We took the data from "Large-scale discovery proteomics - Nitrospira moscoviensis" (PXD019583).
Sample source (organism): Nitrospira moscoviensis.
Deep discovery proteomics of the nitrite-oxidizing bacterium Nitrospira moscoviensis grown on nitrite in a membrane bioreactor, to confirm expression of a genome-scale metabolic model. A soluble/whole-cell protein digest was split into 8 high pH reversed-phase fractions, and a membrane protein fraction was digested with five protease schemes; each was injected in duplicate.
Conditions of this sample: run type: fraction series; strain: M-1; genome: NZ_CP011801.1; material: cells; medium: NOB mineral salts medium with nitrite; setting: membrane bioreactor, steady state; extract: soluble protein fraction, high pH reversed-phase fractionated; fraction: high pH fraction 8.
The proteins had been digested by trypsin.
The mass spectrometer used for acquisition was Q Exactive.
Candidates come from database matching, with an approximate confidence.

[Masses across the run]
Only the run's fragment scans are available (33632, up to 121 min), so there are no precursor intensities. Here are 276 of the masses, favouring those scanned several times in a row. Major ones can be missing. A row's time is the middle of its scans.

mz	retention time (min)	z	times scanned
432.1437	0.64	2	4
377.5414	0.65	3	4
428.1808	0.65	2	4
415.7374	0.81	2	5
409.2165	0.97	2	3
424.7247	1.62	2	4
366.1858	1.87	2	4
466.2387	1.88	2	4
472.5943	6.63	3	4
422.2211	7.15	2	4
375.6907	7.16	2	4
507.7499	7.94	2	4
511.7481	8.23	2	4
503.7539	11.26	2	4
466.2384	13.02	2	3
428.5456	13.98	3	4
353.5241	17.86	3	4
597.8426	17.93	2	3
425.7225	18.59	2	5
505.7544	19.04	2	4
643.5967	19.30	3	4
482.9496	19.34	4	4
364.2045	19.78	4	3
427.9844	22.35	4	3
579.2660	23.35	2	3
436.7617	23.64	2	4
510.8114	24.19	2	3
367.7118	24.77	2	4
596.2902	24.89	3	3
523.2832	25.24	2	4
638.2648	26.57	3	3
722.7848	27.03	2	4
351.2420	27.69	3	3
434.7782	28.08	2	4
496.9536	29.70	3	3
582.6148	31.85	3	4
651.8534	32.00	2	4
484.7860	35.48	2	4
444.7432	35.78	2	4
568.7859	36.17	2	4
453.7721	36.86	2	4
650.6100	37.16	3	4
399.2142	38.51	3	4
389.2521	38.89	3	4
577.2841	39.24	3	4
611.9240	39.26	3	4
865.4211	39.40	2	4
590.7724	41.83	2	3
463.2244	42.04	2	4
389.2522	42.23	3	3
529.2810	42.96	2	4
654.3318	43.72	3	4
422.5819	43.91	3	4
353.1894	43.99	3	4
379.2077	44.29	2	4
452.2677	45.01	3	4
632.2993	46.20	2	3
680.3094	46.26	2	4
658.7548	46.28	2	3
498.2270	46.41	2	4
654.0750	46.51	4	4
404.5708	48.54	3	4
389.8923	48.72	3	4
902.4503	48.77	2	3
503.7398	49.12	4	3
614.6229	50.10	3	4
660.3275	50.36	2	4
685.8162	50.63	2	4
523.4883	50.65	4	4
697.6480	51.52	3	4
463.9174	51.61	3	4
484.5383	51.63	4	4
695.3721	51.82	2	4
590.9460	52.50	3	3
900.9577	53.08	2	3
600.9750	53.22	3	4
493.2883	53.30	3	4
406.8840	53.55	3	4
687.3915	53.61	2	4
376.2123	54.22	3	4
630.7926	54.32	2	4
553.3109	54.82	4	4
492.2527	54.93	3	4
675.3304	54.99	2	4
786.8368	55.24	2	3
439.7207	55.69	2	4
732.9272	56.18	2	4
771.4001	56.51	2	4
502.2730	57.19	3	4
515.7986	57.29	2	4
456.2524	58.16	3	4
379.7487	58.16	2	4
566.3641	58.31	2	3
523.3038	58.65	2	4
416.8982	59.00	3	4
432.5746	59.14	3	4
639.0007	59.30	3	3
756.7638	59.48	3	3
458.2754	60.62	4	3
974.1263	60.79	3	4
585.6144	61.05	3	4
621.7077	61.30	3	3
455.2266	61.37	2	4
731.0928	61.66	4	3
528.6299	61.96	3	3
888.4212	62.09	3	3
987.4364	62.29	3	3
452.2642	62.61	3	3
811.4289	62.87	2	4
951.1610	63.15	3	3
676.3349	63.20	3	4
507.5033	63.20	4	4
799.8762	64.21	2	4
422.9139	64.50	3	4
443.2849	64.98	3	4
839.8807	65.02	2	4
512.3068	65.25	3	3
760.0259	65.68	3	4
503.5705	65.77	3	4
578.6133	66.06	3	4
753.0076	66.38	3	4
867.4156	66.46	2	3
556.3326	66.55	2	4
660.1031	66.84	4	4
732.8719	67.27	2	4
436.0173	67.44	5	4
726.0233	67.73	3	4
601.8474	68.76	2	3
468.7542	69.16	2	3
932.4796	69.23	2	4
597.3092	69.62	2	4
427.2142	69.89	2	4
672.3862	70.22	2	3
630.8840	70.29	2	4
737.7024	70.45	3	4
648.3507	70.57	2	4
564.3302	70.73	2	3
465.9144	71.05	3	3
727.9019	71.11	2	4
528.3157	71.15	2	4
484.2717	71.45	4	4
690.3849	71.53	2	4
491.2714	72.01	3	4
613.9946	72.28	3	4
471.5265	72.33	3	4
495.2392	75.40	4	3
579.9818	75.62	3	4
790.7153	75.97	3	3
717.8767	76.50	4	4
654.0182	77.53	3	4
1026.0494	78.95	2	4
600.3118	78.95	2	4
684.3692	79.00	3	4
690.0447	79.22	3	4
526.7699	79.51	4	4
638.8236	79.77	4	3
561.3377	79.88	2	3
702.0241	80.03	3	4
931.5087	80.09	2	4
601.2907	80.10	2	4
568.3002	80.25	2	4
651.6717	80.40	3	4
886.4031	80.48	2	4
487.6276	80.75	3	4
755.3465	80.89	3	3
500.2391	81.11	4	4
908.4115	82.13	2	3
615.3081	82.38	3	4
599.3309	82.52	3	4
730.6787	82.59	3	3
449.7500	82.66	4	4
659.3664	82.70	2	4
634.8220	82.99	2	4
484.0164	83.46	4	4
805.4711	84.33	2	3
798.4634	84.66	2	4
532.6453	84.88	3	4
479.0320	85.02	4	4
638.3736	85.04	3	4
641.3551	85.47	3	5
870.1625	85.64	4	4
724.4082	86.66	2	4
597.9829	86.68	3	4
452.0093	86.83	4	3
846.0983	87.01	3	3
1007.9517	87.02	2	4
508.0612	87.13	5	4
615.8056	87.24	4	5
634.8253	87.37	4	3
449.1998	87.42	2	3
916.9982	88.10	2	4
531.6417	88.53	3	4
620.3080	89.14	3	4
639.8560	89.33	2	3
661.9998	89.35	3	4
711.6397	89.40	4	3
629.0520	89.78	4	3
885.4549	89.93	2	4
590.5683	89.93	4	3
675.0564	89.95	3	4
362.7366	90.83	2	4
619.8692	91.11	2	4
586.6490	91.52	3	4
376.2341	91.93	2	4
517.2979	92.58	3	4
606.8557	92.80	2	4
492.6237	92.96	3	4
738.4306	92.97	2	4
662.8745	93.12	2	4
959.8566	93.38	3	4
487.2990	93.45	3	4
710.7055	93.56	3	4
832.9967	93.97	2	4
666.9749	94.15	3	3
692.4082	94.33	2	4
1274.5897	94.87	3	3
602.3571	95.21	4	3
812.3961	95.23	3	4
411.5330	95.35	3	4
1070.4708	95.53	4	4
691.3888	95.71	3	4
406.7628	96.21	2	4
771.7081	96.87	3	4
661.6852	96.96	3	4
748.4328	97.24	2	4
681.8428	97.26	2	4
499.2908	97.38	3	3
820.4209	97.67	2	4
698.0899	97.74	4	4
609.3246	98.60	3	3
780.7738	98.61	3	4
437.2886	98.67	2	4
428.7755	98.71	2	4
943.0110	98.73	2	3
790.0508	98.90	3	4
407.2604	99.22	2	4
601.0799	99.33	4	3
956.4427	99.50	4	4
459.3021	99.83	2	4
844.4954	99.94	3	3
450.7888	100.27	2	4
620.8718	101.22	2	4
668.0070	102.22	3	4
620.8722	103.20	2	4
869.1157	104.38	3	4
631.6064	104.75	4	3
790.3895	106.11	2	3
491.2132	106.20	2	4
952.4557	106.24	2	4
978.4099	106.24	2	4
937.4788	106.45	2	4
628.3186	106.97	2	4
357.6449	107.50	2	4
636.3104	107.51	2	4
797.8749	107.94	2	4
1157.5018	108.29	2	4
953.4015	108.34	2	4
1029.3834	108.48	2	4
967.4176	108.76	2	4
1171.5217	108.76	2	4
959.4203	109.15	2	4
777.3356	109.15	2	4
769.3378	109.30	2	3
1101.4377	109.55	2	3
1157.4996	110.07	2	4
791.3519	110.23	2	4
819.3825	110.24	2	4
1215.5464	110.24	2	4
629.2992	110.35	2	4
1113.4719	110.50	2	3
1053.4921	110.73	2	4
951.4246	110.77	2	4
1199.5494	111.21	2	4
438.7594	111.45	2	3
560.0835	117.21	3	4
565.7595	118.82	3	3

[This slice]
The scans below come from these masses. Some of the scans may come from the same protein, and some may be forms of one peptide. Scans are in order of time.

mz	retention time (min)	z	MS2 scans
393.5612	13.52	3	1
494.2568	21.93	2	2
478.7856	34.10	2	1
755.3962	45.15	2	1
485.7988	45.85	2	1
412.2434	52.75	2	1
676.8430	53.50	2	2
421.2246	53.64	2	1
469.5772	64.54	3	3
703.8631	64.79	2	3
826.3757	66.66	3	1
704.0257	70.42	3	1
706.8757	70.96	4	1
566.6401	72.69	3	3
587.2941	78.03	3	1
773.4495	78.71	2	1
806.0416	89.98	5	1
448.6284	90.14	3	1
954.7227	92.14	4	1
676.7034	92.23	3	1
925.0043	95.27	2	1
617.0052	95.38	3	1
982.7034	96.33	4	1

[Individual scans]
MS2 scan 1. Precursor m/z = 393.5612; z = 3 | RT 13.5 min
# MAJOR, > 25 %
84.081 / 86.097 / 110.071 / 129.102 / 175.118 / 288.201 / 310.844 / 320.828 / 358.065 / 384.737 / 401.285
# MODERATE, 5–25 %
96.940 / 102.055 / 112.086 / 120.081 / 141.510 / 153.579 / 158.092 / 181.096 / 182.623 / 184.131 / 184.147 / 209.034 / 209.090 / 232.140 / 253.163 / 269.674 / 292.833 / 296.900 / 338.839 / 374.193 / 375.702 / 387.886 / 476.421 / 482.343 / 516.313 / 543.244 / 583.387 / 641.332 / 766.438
Marked peaks: y1 (175.118) | y2 (288.201) | y3 (401.285) | y4++ (269.674) | b5 (641.332) | y1-NH3 (158.092) | b2-NH3 (253.163) | parent-NH3+++ (387.886) | imm L/I (86.097) | imm E (102.055) | imm H (110.071) | imm R-NH3 (112.086)
Peptide matches: {"LRQENHLLR": "98%"}
From: Acetoacetate metabolism regulatory protein AtoC (atoC, A0A0K2GCK2)

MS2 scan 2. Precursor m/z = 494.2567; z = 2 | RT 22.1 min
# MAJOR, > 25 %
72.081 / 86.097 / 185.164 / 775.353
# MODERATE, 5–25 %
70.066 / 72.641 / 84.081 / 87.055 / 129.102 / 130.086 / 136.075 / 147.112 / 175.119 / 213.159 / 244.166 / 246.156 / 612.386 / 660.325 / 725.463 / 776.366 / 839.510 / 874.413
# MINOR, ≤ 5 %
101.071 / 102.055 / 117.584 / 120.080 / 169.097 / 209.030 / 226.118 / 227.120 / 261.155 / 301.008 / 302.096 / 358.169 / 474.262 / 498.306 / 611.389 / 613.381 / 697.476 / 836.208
Marked peaks: y1 (175.119) | y2 (246.156) | y4 (474.262) | y6 (660.325) | y7 (775.353) | y8 (874.413) | b2 (213.159) | y3-NH3 (358.169) | a2 (185.164) | internal DGE (302.096) | imm V (72.081) | imm L/I (86.097) | imm E (102.055)
Peptide matches: {"LVDGEVEAR": "99%"}
From: Homoserine dehydrogenase (hom, A0A0K2GJN8)

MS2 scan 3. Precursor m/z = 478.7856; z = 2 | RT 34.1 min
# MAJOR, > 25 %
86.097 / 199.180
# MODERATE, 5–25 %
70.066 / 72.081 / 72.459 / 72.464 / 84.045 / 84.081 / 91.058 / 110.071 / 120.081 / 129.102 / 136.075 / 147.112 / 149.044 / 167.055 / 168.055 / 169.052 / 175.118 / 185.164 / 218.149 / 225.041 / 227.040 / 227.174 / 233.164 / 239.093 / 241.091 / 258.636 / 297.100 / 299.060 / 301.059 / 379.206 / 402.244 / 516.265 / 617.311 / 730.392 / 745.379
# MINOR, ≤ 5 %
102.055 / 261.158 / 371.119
Marked peaks: y1 (175.118) | y3 (379.206) | y4 (516.265) | y4++ (258.636) | y5 (617.311) | y6 (730.392) | b2 (227.174) | a2 (199.180) | imm L/I (86.097) | imm H (110.071) | imm F (120.081)
Peptide matches: {"LILTHGFR": "99%"}
From: Toxin-antitoxin system, toxin component, RelE family (NITMOv2_1378, A0A0K2GA31)

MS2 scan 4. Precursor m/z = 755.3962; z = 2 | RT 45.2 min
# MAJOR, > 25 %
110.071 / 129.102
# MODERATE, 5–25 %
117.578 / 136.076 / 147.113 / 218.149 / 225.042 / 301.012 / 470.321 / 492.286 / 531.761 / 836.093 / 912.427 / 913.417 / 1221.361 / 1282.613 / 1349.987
Marked peaks: y1 (147.113) | y2 (218.149) | y8 (912.427) | y11 (1282.613) | y1-H2O (129.102) | imm Y (136.076)
Peptide matches: {"KVWAIAYETTEAK": "90%"}
From: Alanine dehydrogenase (ald, A0A0K2G9F4)

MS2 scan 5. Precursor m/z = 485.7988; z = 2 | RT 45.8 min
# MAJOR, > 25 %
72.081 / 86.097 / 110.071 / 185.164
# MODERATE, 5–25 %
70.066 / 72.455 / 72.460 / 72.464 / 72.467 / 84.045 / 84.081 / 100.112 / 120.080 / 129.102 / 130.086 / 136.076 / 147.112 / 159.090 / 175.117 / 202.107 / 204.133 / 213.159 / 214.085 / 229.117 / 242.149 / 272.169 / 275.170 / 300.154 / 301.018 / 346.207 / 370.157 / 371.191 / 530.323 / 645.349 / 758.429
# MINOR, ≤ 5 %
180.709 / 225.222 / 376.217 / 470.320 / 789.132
Marked peaks: y1 (147.112) | y2 (204.133) | y3 (275.170) | y4 (346.207) | y6 (530.323) | y7 (645.349) | y8 (758.429) | b2 (213.159) | y1-H2O (129.102) | y1-NH3 (130.086) | a2 (185.164) | internal LD (229.117) | internal LDA (300.154) | internal DAIA (371.191) | imm V (72.081) | imm K-NH3 (84.081) | imm L/I (86.097)
Peptide matches: {"VILDAIAAGK": "99%"}
From: Homoserine dehydrogenase (hom, A0A0K2GJN8)

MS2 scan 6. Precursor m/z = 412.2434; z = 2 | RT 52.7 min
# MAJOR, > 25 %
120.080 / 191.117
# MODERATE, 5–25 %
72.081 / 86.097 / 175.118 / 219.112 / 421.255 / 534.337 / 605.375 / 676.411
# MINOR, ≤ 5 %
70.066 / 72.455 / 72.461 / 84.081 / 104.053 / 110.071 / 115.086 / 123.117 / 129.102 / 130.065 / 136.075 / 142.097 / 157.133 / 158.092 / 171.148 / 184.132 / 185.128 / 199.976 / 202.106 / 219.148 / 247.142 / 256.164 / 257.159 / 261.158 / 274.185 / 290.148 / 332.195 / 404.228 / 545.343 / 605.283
Marked peaks: y1 (175.118) | y2 (274.185) | y3 (421.255) | y4 (534.337) | y5 (605.375) | y6 (676.411) | b2 (219.112) | b3 (290.148) | y1-NH3 (158.092) | y2-NH3 (257.159) | y3-NH3 (404.228) | a2 (191.117) | internal AL-CO (157.133) | internal AL (185.128) | internal FV-CO (219.148) | internal FV (247.142) | internal AAL (256.164) | internal LF (261.158) | internal ALF (332.195) | imm V (72.081) | imm L/I (86.097) | imm F (120.080)
Peptide matches: {"FAALFVR": "99%"}
From: Toxin-antitoxin system, toxin component, RelE family (NITMOv2_1378, A0A0K2GA31)

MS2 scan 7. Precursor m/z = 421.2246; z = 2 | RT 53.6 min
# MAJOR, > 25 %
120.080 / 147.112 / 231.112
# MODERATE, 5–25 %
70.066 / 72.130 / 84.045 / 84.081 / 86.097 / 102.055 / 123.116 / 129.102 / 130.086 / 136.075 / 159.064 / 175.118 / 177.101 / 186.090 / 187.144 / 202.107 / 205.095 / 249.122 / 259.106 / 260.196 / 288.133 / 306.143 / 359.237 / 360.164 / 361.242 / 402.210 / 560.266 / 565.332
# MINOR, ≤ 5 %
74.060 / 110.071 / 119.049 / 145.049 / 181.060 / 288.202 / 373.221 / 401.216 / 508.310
Marked peaks: y1 (147.112) | y2 (260.196) | y3 (361.242) | y4 (508.310) | y5 (565.332) | y1-H2O (129.102) | y1-NH3 (130.086) | b2-H2O (259.106) | a1 (102.055) | a2 (249.122) | a3 (306.143) | internal FG-CO (177.101) | internal FG (205.095) | imm T (74.060) | imm E-H2O (84.045) | imm K-NH3 (84.081) | imm L/I (86.097) | imm F (120.080)
Peptide matches: {"EFGFTIK": "99%"}
From: Homoserine dehydrogenase (hom, A0A0K2GJN8)

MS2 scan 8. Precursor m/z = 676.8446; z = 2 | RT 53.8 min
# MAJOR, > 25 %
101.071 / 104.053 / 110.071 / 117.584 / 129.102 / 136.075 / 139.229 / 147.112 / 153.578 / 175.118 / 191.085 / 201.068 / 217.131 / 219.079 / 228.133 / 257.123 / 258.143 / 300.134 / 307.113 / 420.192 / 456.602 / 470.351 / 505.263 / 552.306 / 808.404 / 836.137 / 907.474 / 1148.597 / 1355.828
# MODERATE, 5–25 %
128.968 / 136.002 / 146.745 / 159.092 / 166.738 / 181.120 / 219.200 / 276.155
Marked peaks: y1 (147.112) | y2 (276.155) | y4 (552.306) | y7 (808.404) | y8 (907.474) | b2 (219.079) | y1-H2O (129.102) | y2-H2O (258.143) | b2-H2O (201.068) | b3-H2O (300.134) | a2 (191.085) | internal VGA (228.133) | internal GAQ (257.123) | imm Q (101.071) | imm M (104.053) | imm Y (136.075)
Peptide matches: {"MSVQVGAQYLEK": "99%"}
From: Alanine dehydrogenase (ald, A0A0K2G9F4)

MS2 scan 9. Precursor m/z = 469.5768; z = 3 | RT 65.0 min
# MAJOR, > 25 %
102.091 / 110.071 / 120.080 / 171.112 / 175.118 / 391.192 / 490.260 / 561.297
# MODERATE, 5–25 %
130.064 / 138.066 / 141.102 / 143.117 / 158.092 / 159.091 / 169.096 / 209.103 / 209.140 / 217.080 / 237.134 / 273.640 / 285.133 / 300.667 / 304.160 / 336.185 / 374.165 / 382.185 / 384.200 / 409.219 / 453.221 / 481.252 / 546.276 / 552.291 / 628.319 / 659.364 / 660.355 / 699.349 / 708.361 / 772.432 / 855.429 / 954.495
Marked peaks: y1 (175.118) | y2 (304.160) | y3 (391.192) | y4 (490.260) | y5 (561.297) | y6 (708.361) | y7 (855.429) | y8 (954.495) | b2 (169.096) | b4 (453.221) | b5 (552.291) | y1-NH3 (158.092) | y3-NH3 (374.165) | a2 (141.102) | internal AV-CO (143.117) | internal AV (171.112) | internal HV-CO (209.140) | internal SE (217.080) | internal HV (237.134) | internal FH (285.133) | internal PFH (382.185) | internal FHV (384.200) | internal PFHV (481.252) | internal PFHVF (628.319) | imm H (110.071) | imm F (120.080)
Peptide matches: {"APFHVFFAVSER": "99%"}
From: Putative Ribonuclease inhibitor Barstar (Modular protein) (NITMOv2_4609, A0A0K2GJ65)

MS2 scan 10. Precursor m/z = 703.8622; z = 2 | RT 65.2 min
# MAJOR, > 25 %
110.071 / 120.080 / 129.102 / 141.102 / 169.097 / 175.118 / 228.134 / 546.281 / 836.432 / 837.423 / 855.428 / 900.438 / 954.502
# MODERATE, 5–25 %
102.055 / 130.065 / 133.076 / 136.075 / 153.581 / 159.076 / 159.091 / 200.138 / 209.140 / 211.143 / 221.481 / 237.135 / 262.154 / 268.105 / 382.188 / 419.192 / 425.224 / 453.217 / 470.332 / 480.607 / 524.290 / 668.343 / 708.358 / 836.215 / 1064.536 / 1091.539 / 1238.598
Same neutral mass as scan 9, in a different charge state and at about the same time. Recurring here: scan 9's b2, b4, y1, y6, y7 and y8.
Marked peaks: y1 (175.118) | y6 (708.358) | y7 (855.428) | y8 (954.502) | y9 (1091.539) | y9++ (546.281) | y11++ (668.343) | b2 (169.097) | b4 (453.217) | y7-H2O (837.423) | a2 (141.102) | a4 (425.224) | internal HV-CO (209.140) | internal HV (237.135) | internal PFH (382.188) | imm E (102.055) | imm H (110.071) | imm F (120.080)
Peptide matches: {"APFHVFFAVSER": "99%"}
From: Putative Ribonuclease inhibitor Barstar (Modular protein) (NITMOv2_4609, A0A0K2GJ65)

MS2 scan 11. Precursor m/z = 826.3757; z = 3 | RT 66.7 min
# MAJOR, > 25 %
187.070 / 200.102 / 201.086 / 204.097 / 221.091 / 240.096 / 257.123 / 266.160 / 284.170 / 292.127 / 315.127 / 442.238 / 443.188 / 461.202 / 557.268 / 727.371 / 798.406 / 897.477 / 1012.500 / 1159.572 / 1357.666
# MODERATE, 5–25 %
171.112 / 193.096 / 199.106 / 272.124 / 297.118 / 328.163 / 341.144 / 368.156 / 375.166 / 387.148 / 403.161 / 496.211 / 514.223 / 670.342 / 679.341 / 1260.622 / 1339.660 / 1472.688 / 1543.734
Marked peaks: y2 (284.170) | y4 (442.238) | y5 (557.268) | y6 (670.342) | y7 (727.371) | y8 (798.406) | y9 (897.477) | y10 (1012.500) | y11 (1159.572) | y12 (1260.622) | y13 (1357.666) | y13++ (679.341) | y14 (1472.688) | y15 (1543.734) | b2 (187.070) | b3 (315.127) | b4 (443.188) | b5 (514.223) | y2-H2O (266.160) | y13-H2O (1339.660) | b3-H2O (297.118) | b5-H2O (496.211) | internal VA (171.112) | internal GY-CO (193.096) | internal PT (199.106) | internal AQ (200.102) | internal AE (201.086) | internal GY (221.091) | internal QQ (257.123) | internal AEA (272.124) | internal AGY (292.127) | internal AQQ (328.163) | internal AEAD (387.148) | internal DPTF (461.202)
Peptide matches: {"DAQQAGYAEADPTFDVAGIDSAHK": "99%"}
From: Homoserine dehydrogenase (hom, A0A0K2GJN8)

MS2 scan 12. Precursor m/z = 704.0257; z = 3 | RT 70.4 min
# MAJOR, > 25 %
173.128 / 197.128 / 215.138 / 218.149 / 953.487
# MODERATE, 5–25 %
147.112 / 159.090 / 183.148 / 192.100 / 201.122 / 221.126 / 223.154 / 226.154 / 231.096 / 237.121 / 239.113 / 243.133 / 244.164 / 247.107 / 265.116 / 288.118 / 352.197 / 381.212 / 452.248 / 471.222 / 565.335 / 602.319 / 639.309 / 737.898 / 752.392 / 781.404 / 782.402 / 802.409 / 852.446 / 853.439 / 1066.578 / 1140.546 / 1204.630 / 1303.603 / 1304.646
Marked peaks: y1 (147.112) | y2 (218.149) | y3 (381.212) | y4 (452.248) | y5 (565.335) | y7 (781.404) | y8 (852.446) | y9 (953.487) | y10 (1066.578) | y11++ (602.319) | y14++ (737.898) | y15++ (802.409) | b2 (243.133) | y2-NH3 (201.122) | a2 (215.138) | internal TE (231.096) | internal YT-CO (237.121) | internal TH (239.113) | internal YT-H2O (247.107) | internal YT (265.116) | internal TEG (288.118) | internal ITH (352.197)
Peptide matches: {"EIYTEGITHITATDIAYAK": "99%"}
From: Homoserine dehydrogenase (hom, A0A0K2GJN8)

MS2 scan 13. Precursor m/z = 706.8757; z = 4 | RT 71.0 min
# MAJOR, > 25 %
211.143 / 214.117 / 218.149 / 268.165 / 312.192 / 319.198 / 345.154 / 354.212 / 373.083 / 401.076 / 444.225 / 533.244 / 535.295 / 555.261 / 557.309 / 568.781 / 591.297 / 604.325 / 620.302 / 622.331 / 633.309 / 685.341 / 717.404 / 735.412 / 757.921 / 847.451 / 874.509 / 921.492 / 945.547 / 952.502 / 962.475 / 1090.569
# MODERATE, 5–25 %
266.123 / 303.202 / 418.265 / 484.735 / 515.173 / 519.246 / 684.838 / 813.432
Marked peaks: y2 (218.149) | y3 (319.198) | y4 (418.265) | y6 (604.325) | y9 (847.451) | y10 (962.475) | y11 (1090.569) | y15++ (757.921) | b5 (535.295) | b6 (622.331) | b7 (735.412) | b8 (921.492) | y16-H2O++ (813.432) | b7-H2O (717.404) | internal PL (211.143) | internal HQ (266.123) | internal PLT (312.192) | internal WGT (345.154) | internal SLWG (444.225)
Peptide matches: {"LGVHQSLWGTTEPLTLKN(deam)GSVGEVTAK picked at isotope +1": "90%"}
From: Lipoprotein (NITMOv2_1176, A0A0K2GAH5)

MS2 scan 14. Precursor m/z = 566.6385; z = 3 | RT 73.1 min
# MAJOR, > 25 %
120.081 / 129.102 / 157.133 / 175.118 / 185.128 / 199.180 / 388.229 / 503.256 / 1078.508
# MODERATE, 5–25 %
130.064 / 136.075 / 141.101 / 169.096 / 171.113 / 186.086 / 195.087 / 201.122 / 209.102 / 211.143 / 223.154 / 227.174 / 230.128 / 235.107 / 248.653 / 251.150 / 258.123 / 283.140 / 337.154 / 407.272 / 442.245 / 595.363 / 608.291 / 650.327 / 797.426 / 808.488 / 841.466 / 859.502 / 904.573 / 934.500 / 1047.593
Marked peaks: y1 (175.118) | y4 (388.229) | y5 (503.256) | y6 (650.327) | y10 (1078.508) | y11++ (608.291) | b2 (185.128) | b9 (934.500) | b10 (1047.593) | a2 (157.133) | internal HG (195.087) | internal LL-CO (199.180) | internal LH-CO (223.154) | internal LL (227.174) | internal LH (251.150) | imm F (120.081)
Peptide matches: {"ALLALHGEELFDAAAR picked at isotope +1": "99%"}
From: Homoserine dehydrogenase (hom, A0A0K2GJN8)

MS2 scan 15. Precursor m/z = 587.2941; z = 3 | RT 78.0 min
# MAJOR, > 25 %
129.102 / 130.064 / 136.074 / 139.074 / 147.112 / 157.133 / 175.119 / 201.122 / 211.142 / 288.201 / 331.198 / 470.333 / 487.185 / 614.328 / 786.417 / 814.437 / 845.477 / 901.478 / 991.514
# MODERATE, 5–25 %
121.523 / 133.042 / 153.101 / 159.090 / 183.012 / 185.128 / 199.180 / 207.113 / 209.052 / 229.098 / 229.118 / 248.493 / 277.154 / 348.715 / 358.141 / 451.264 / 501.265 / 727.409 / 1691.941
Marked peaks: y1 (175.119) | y2 (288.201) | y3 (451.264) | y4 (614.328) | y5 (727.409) | y6 (814.437) | y7 (901.478) | internal PME (358.141) | internal PMEE (487.185) | imm Y (136.074)
Peptide matches: {"MKPMEEISSLYYLR": "99%"}
From: Homoserine dehydrogenase (hom, A0A0K2GJN8)

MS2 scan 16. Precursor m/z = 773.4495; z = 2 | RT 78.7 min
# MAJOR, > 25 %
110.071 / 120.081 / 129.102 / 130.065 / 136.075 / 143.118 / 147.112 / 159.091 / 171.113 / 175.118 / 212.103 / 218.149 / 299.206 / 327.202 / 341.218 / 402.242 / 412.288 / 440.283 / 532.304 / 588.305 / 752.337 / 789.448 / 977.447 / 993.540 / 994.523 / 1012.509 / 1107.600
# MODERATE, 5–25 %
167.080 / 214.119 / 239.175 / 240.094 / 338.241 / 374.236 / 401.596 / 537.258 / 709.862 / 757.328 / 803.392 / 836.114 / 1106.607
Marked peaks: y1 (147.112) | y2 (218.149) | y4 (374.236) | y6 (532.304) | y9 (789.448) | y11 (993.540) | y12 (1106.607) | b2 (171.113) | b4 (327.202) | b5 (440.283) | y1-H2O (129.102) | y3-H2O (299.206) | a2 (143.118) | a5 (412.288) | internal GVG (214.119) | internal GIIG (341.218) | imm F (120.081)
Peptide matches: {"IGVGIIGFGTVGTGVAK": "99%"}
From: Homoserine dehydrogenase (hom, A0A0K2GJN8)

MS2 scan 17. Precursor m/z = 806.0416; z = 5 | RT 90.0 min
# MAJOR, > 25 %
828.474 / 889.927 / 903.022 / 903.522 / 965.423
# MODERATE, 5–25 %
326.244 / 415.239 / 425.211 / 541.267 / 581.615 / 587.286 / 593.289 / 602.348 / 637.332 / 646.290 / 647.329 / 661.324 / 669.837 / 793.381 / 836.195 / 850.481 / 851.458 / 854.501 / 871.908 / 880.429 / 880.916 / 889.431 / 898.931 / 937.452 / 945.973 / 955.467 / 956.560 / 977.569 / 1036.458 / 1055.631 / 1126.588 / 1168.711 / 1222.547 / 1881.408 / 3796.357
Marked peaks: y8 (828.474) | y9 (956.560) | y10 (1055.631) | y11 (1168.711) | y18++ (854.501) | y19++ (903.022) | y19+++ (602.348) | b16++ (898.931) | b17++ (955.467) | b12-H2O++ (661.324) | b16-H2O++ (889.927) | internal LLV (326.244) | y19++ isotope (903.522)
Peptide matches: {"QN(deam)VHTHLQHATAPWSSLLVVPPGATAAALVKPPAGFALR picked at isotope +1": "25%", "QNVHTHLQHATAPWSSLLVVPPGATAAALVKPPAGFALR picked at isotope +2": "25%", "QNVHTHLQ(deam)HATAPWSSLLVVPPGATAAALVKPPAGFALR picked at isotope +1": "5%", "Q(deam)NVHTHLQHATAPWSSLLVVPPGATAAALVKPPAGFALR picked at isotope +1": "5%", "something else": "40%"}
From: Putative Ribonuclease inhibitor Barstar (Modular protein) (NITMOv2_4609, A0A0K2GJ65), if the peptide is right

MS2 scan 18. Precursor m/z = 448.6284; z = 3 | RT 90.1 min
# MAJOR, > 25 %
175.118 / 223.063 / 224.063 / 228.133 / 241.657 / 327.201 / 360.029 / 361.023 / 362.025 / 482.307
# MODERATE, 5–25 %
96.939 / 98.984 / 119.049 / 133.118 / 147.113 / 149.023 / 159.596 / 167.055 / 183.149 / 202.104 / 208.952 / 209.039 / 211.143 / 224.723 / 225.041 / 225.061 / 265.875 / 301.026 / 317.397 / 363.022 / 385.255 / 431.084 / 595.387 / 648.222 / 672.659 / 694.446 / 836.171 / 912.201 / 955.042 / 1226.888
Marked peaks: y1 (175.118) | y3 (385.255) | y4 (482.307) | y4++ (241.657) | y5 (595.387) | b2 (228.133) | b3 (327.201)
Peptide matches: {"LNVIPIVIPPLR": "99%"}
From: Acetoacetate metabolism regulatory protein AtoC (atoC, A0A0K2GCK2)

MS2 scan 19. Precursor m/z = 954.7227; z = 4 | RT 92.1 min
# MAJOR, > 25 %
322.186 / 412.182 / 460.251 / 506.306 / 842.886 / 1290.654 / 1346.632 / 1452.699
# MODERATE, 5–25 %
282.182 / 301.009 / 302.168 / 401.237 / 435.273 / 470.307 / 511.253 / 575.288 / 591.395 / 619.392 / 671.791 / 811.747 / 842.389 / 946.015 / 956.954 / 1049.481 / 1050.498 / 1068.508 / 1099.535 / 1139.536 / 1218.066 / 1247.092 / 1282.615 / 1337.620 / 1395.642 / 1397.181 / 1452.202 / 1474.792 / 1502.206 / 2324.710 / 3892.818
Marked peaks: y16++ (842.389) | y19++ (1049.481) | y22++ (1218.066) | y26++ (1395.642) | y27++ (1452.202) | b4 (401.237) | y25-NH3++ (1337.620) | b3-H2O (282.182) | y16++ isotope (842.886) | y27++ isotope (1452.699)
Peptide matches: {"VSLTPDGAAVLVQAGHTVWVEPSAGVGSGFADEDYRR picked at isotope +2": "60%", "something else": "40%"}
From: Alanine dehydrogenase (ald, A0A0K2G9F4), if the peptide is right

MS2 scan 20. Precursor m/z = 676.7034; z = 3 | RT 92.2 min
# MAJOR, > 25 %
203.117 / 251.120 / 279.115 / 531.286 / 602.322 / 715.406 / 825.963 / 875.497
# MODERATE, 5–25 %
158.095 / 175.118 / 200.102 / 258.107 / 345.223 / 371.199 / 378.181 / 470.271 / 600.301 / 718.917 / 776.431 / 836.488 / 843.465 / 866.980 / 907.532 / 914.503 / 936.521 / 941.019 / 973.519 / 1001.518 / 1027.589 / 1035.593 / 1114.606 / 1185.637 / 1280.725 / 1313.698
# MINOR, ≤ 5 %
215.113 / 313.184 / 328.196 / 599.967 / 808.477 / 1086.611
Marked peaks: y1 (175.118) | y3 (345.223) | y5 (531.286) | y6 (602.322) | y7 (715.406) | y8 (843.465) | y9 (914.503) | y10 (1027.589) | y13 (1280.725) | y14++ (718.917) | y15++ (776.431) | y16++ (825.963) | y17++ (875.497) | y18++ (941.019) | b2 (279.115) | b3 (378.181) | b9 (1001.518) | b10 (1114.606) | b11 (1185.637) | b12 (1313.698) | y2-NH3 (215.113) | y3-NH3 (328.196) | y17-NH3++ (866.980) | a2 (251.120) | a9 (973.519) | a10 (1086.611) | internal AQ (200.102) | internal AGE (258.107) | internal LAQ (313.184) | internal VVDR (470.271)
Peptide matches: {"FMVVDRPGVLAQIAGELGR": "99%"}
From: Homoserine dehydrogenase (hom, A0A0K2GJN8)

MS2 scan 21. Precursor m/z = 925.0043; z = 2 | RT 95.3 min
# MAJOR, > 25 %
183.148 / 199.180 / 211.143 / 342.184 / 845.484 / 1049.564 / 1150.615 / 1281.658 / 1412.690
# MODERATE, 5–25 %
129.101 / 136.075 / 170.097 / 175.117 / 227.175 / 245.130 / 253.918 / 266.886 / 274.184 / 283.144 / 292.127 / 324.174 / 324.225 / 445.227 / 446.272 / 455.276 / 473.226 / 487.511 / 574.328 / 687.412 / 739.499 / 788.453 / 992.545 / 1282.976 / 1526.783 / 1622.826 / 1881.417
Marked peaks: y1 (175.117) | y2 (274.184) | y4 (446.272) | y5 (574.328) | y6 (687.412) | y7 (788.453) | y8 (845.484) | y9 (992.545) | y10 (1049.564) | y11 (1150.615) | y12 (1281.658) | y13 (1412.690) | y15 (1622.826) | b2 (227.175) | b3 (324.225) | a2 (199.180) | internal IP-CO (183.148) | internal IP (211.143) | internal IM (245.130) | internal PIM (342.184)
Peptide matches: {"IIPIMMTGFGTIQTAVR": "99%"}
From: Acetoacetate metabolism regulatory protein AtoC (atoC, A0A0K2GCK2)

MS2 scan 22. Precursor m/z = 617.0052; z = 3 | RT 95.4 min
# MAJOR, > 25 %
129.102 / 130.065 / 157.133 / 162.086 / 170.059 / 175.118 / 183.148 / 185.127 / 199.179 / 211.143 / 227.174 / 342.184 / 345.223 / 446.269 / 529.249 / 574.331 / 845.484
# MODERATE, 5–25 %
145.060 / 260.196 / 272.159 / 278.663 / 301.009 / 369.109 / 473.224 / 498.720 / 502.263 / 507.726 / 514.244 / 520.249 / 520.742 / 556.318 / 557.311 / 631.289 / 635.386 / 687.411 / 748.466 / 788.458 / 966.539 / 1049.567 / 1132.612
The same neutral mass as scan 21, at another charge and at about the same time. The peaks in common include that scan's b2, y1, y4, y5, y6, y7, y8 and y10.
Marked peaks: y1 (175.118) | y3 (345.223) | y4 (446.269) | y5 (574.331) | y6 (687.411) | y7 (788.458) | y8 (845.484) | y10 (1049.567) | b2 (227.174) | y5-H2O (556.318) | y5-H2O++ (278.663) | y11-H2O (1132.612) | a2 (199.179) | internal GTI (272.159) | internal PIM (342.184) | internal PIMM (473.224) | internal PIMMTG (631.289)
Peptide matches: {"IIPIMMTGFGTIQTAVR": "99%"}
From: Acetoacetate metabolism regulatory protein AtoC (atoC, A0A0K2GCK2)

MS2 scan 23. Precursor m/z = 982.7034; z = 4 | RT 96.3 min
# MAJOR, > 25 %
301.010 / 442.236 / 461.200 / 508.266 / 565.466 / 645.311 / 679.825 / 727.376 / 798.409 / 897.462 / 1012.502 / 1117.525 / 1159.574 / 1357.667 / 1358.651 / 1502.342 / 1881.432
Marked peaks: y4 (442.236) | y7 (727.376) | y8 (798.409) | y9 (897.462) | y10 (1012.502) | y11 (1159.574) | y13 (1357.667) | internal DPTF (461.200)
Peptide matches: {"MTQEGQSFEAVLKDAQQAGYAEADPTFDVAGIDSAHK picked at isotope +2": "15%", "MTQEGQSFEAVLKDAQ(deam)QAGYAEADPTFDVAGIDSAHK picked at isotope +1": "10%", "MTQEGQ(deam)SFEAVLKDAQQAGYAEADPTFDVAGIDSAHK picked at isotope +1": "10%", "MTQ(deam)EGQSFEAVLKDAQQAGYAEADPTFDVAGIDSAHK picked at isotope +1": "10%", "something else": "55%"}
From: Homoserine dehydrogenase (hom, A0A0K2GJN8), if the peptide is right

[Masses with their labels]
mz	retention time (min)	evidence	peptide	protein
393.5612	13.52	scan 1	LRQENHLLR	atoC
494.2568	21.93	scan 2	LVDGEVEAR	hom
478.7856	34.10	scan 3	LILTHGFR	Toxin-antitoxin system, toxin component, RelE family (A0A0K2GA31)
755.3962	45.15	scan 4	KVWAIAYETTEAK	ald
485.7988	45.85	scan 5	VILDAIAAGK	hom
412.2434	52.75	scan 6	FAALFVR	Toxin-antitoxin system, toxin component, RelE family (A0A0K2GA31)
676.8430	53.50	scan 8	MSVQVGAQYLEK	ald
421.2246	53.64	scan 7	EFGFTIK	hom
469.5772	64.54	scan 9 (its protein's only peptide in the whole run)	APFHVFFAVSER	Putative Ribonuclease inhibitor Barstar (Modular protein) (A0A0K2GJ65) (rests on one peptide)
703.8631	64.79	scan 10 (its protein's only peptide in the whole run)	APFHVFFAVSER	Putative Ribonuclease inhibitor Barstar (Modular protein) (A0A0K2GJ65) (rests on one peptide)
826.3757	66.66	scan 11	DAQQAGYAEADPTFDVAGIDSAHK	hom
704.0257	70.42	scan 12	EIYTEGITHITATDIAYAK	hom
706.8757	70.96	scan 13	LGVHQSLWGTTEPLTLKN(deam)GSVGEVTAK picked at isotope +1	Lipoprotein (A0A0K2GAH5)
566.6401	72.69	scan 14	ALLALHGEELFDAAAR picked at isotope +1	hom
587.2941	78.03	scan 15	MKPMEEISSLYYLR	hom
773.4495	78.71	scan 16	IGVGIIGFGTVGTGVAK	hom
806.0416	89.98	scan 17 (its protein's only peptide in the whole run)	QN(deam)VHTHLQHATAPWSSLLVVPPGATAAALVKPPAGFALR picked at isotope +1 (only a guess)	Putative Ribonuclease inhibitor Barstar (Modular protein) (A0A0K2GJ65), if the peptide is right (rests on one peptide)
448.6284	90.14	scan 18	LNVIPIVIPPLR	atoC
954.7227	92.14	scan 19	VSLTPDGAAVLVQAGHTVWVEPSAGVGSGFADEDYRR picked at isotope +2 (uncertain)	ald, if the peptide is right
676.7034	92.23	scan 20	FMVVDRPGVLAQIAGELGR	hom
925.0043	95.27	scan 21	IIPIMMTGFGTIQTAVR	atoC
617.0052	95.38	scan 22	IIPIMMTGFGTIQTAVR	atoC
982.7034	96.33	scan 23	MTQEGQSFEAVLKDAQQAGYAEADPTFDVAGIDSAHK picked at isotope +2 (only a guess)	hom, if the peptide is right

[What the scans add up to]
- Scans 1, 18, 21 and 22: 3 peptides of Acetoacetate metabolism regulatory protein AtoC (atoC, A0A0K2GCK2). These scans cover residues 76-92, 124-132 and 305-316 of its 470 residues.
- Scans 2, 5, 7, 11, 12, 14, 15, 16 and 20: 9 peptides of Homoserine dehydrogenase (hom, A0A0K2GJN8). These scans cover residues 5-21, 90-99, 107-122, 183-206, 223-248, 255-263 and 345-377 of its 437 residues. Scan 23 may belong here too.
- Scans 3 and 6: 2 peptides of Toxin-antitoxin system, toxin component, RelE family (NITMOv2_1378, A0A0K2GA31). These scans cover residues 49-55 and 97-104 of its 131 residues.
- Scans 4 and 8: 2 peptides of Alanine dehydrogenase (ald, A0A0K2G9F4). These scans cover residues 111-123 and 140-151 of its 367 residues. Scan 19 may belong here too.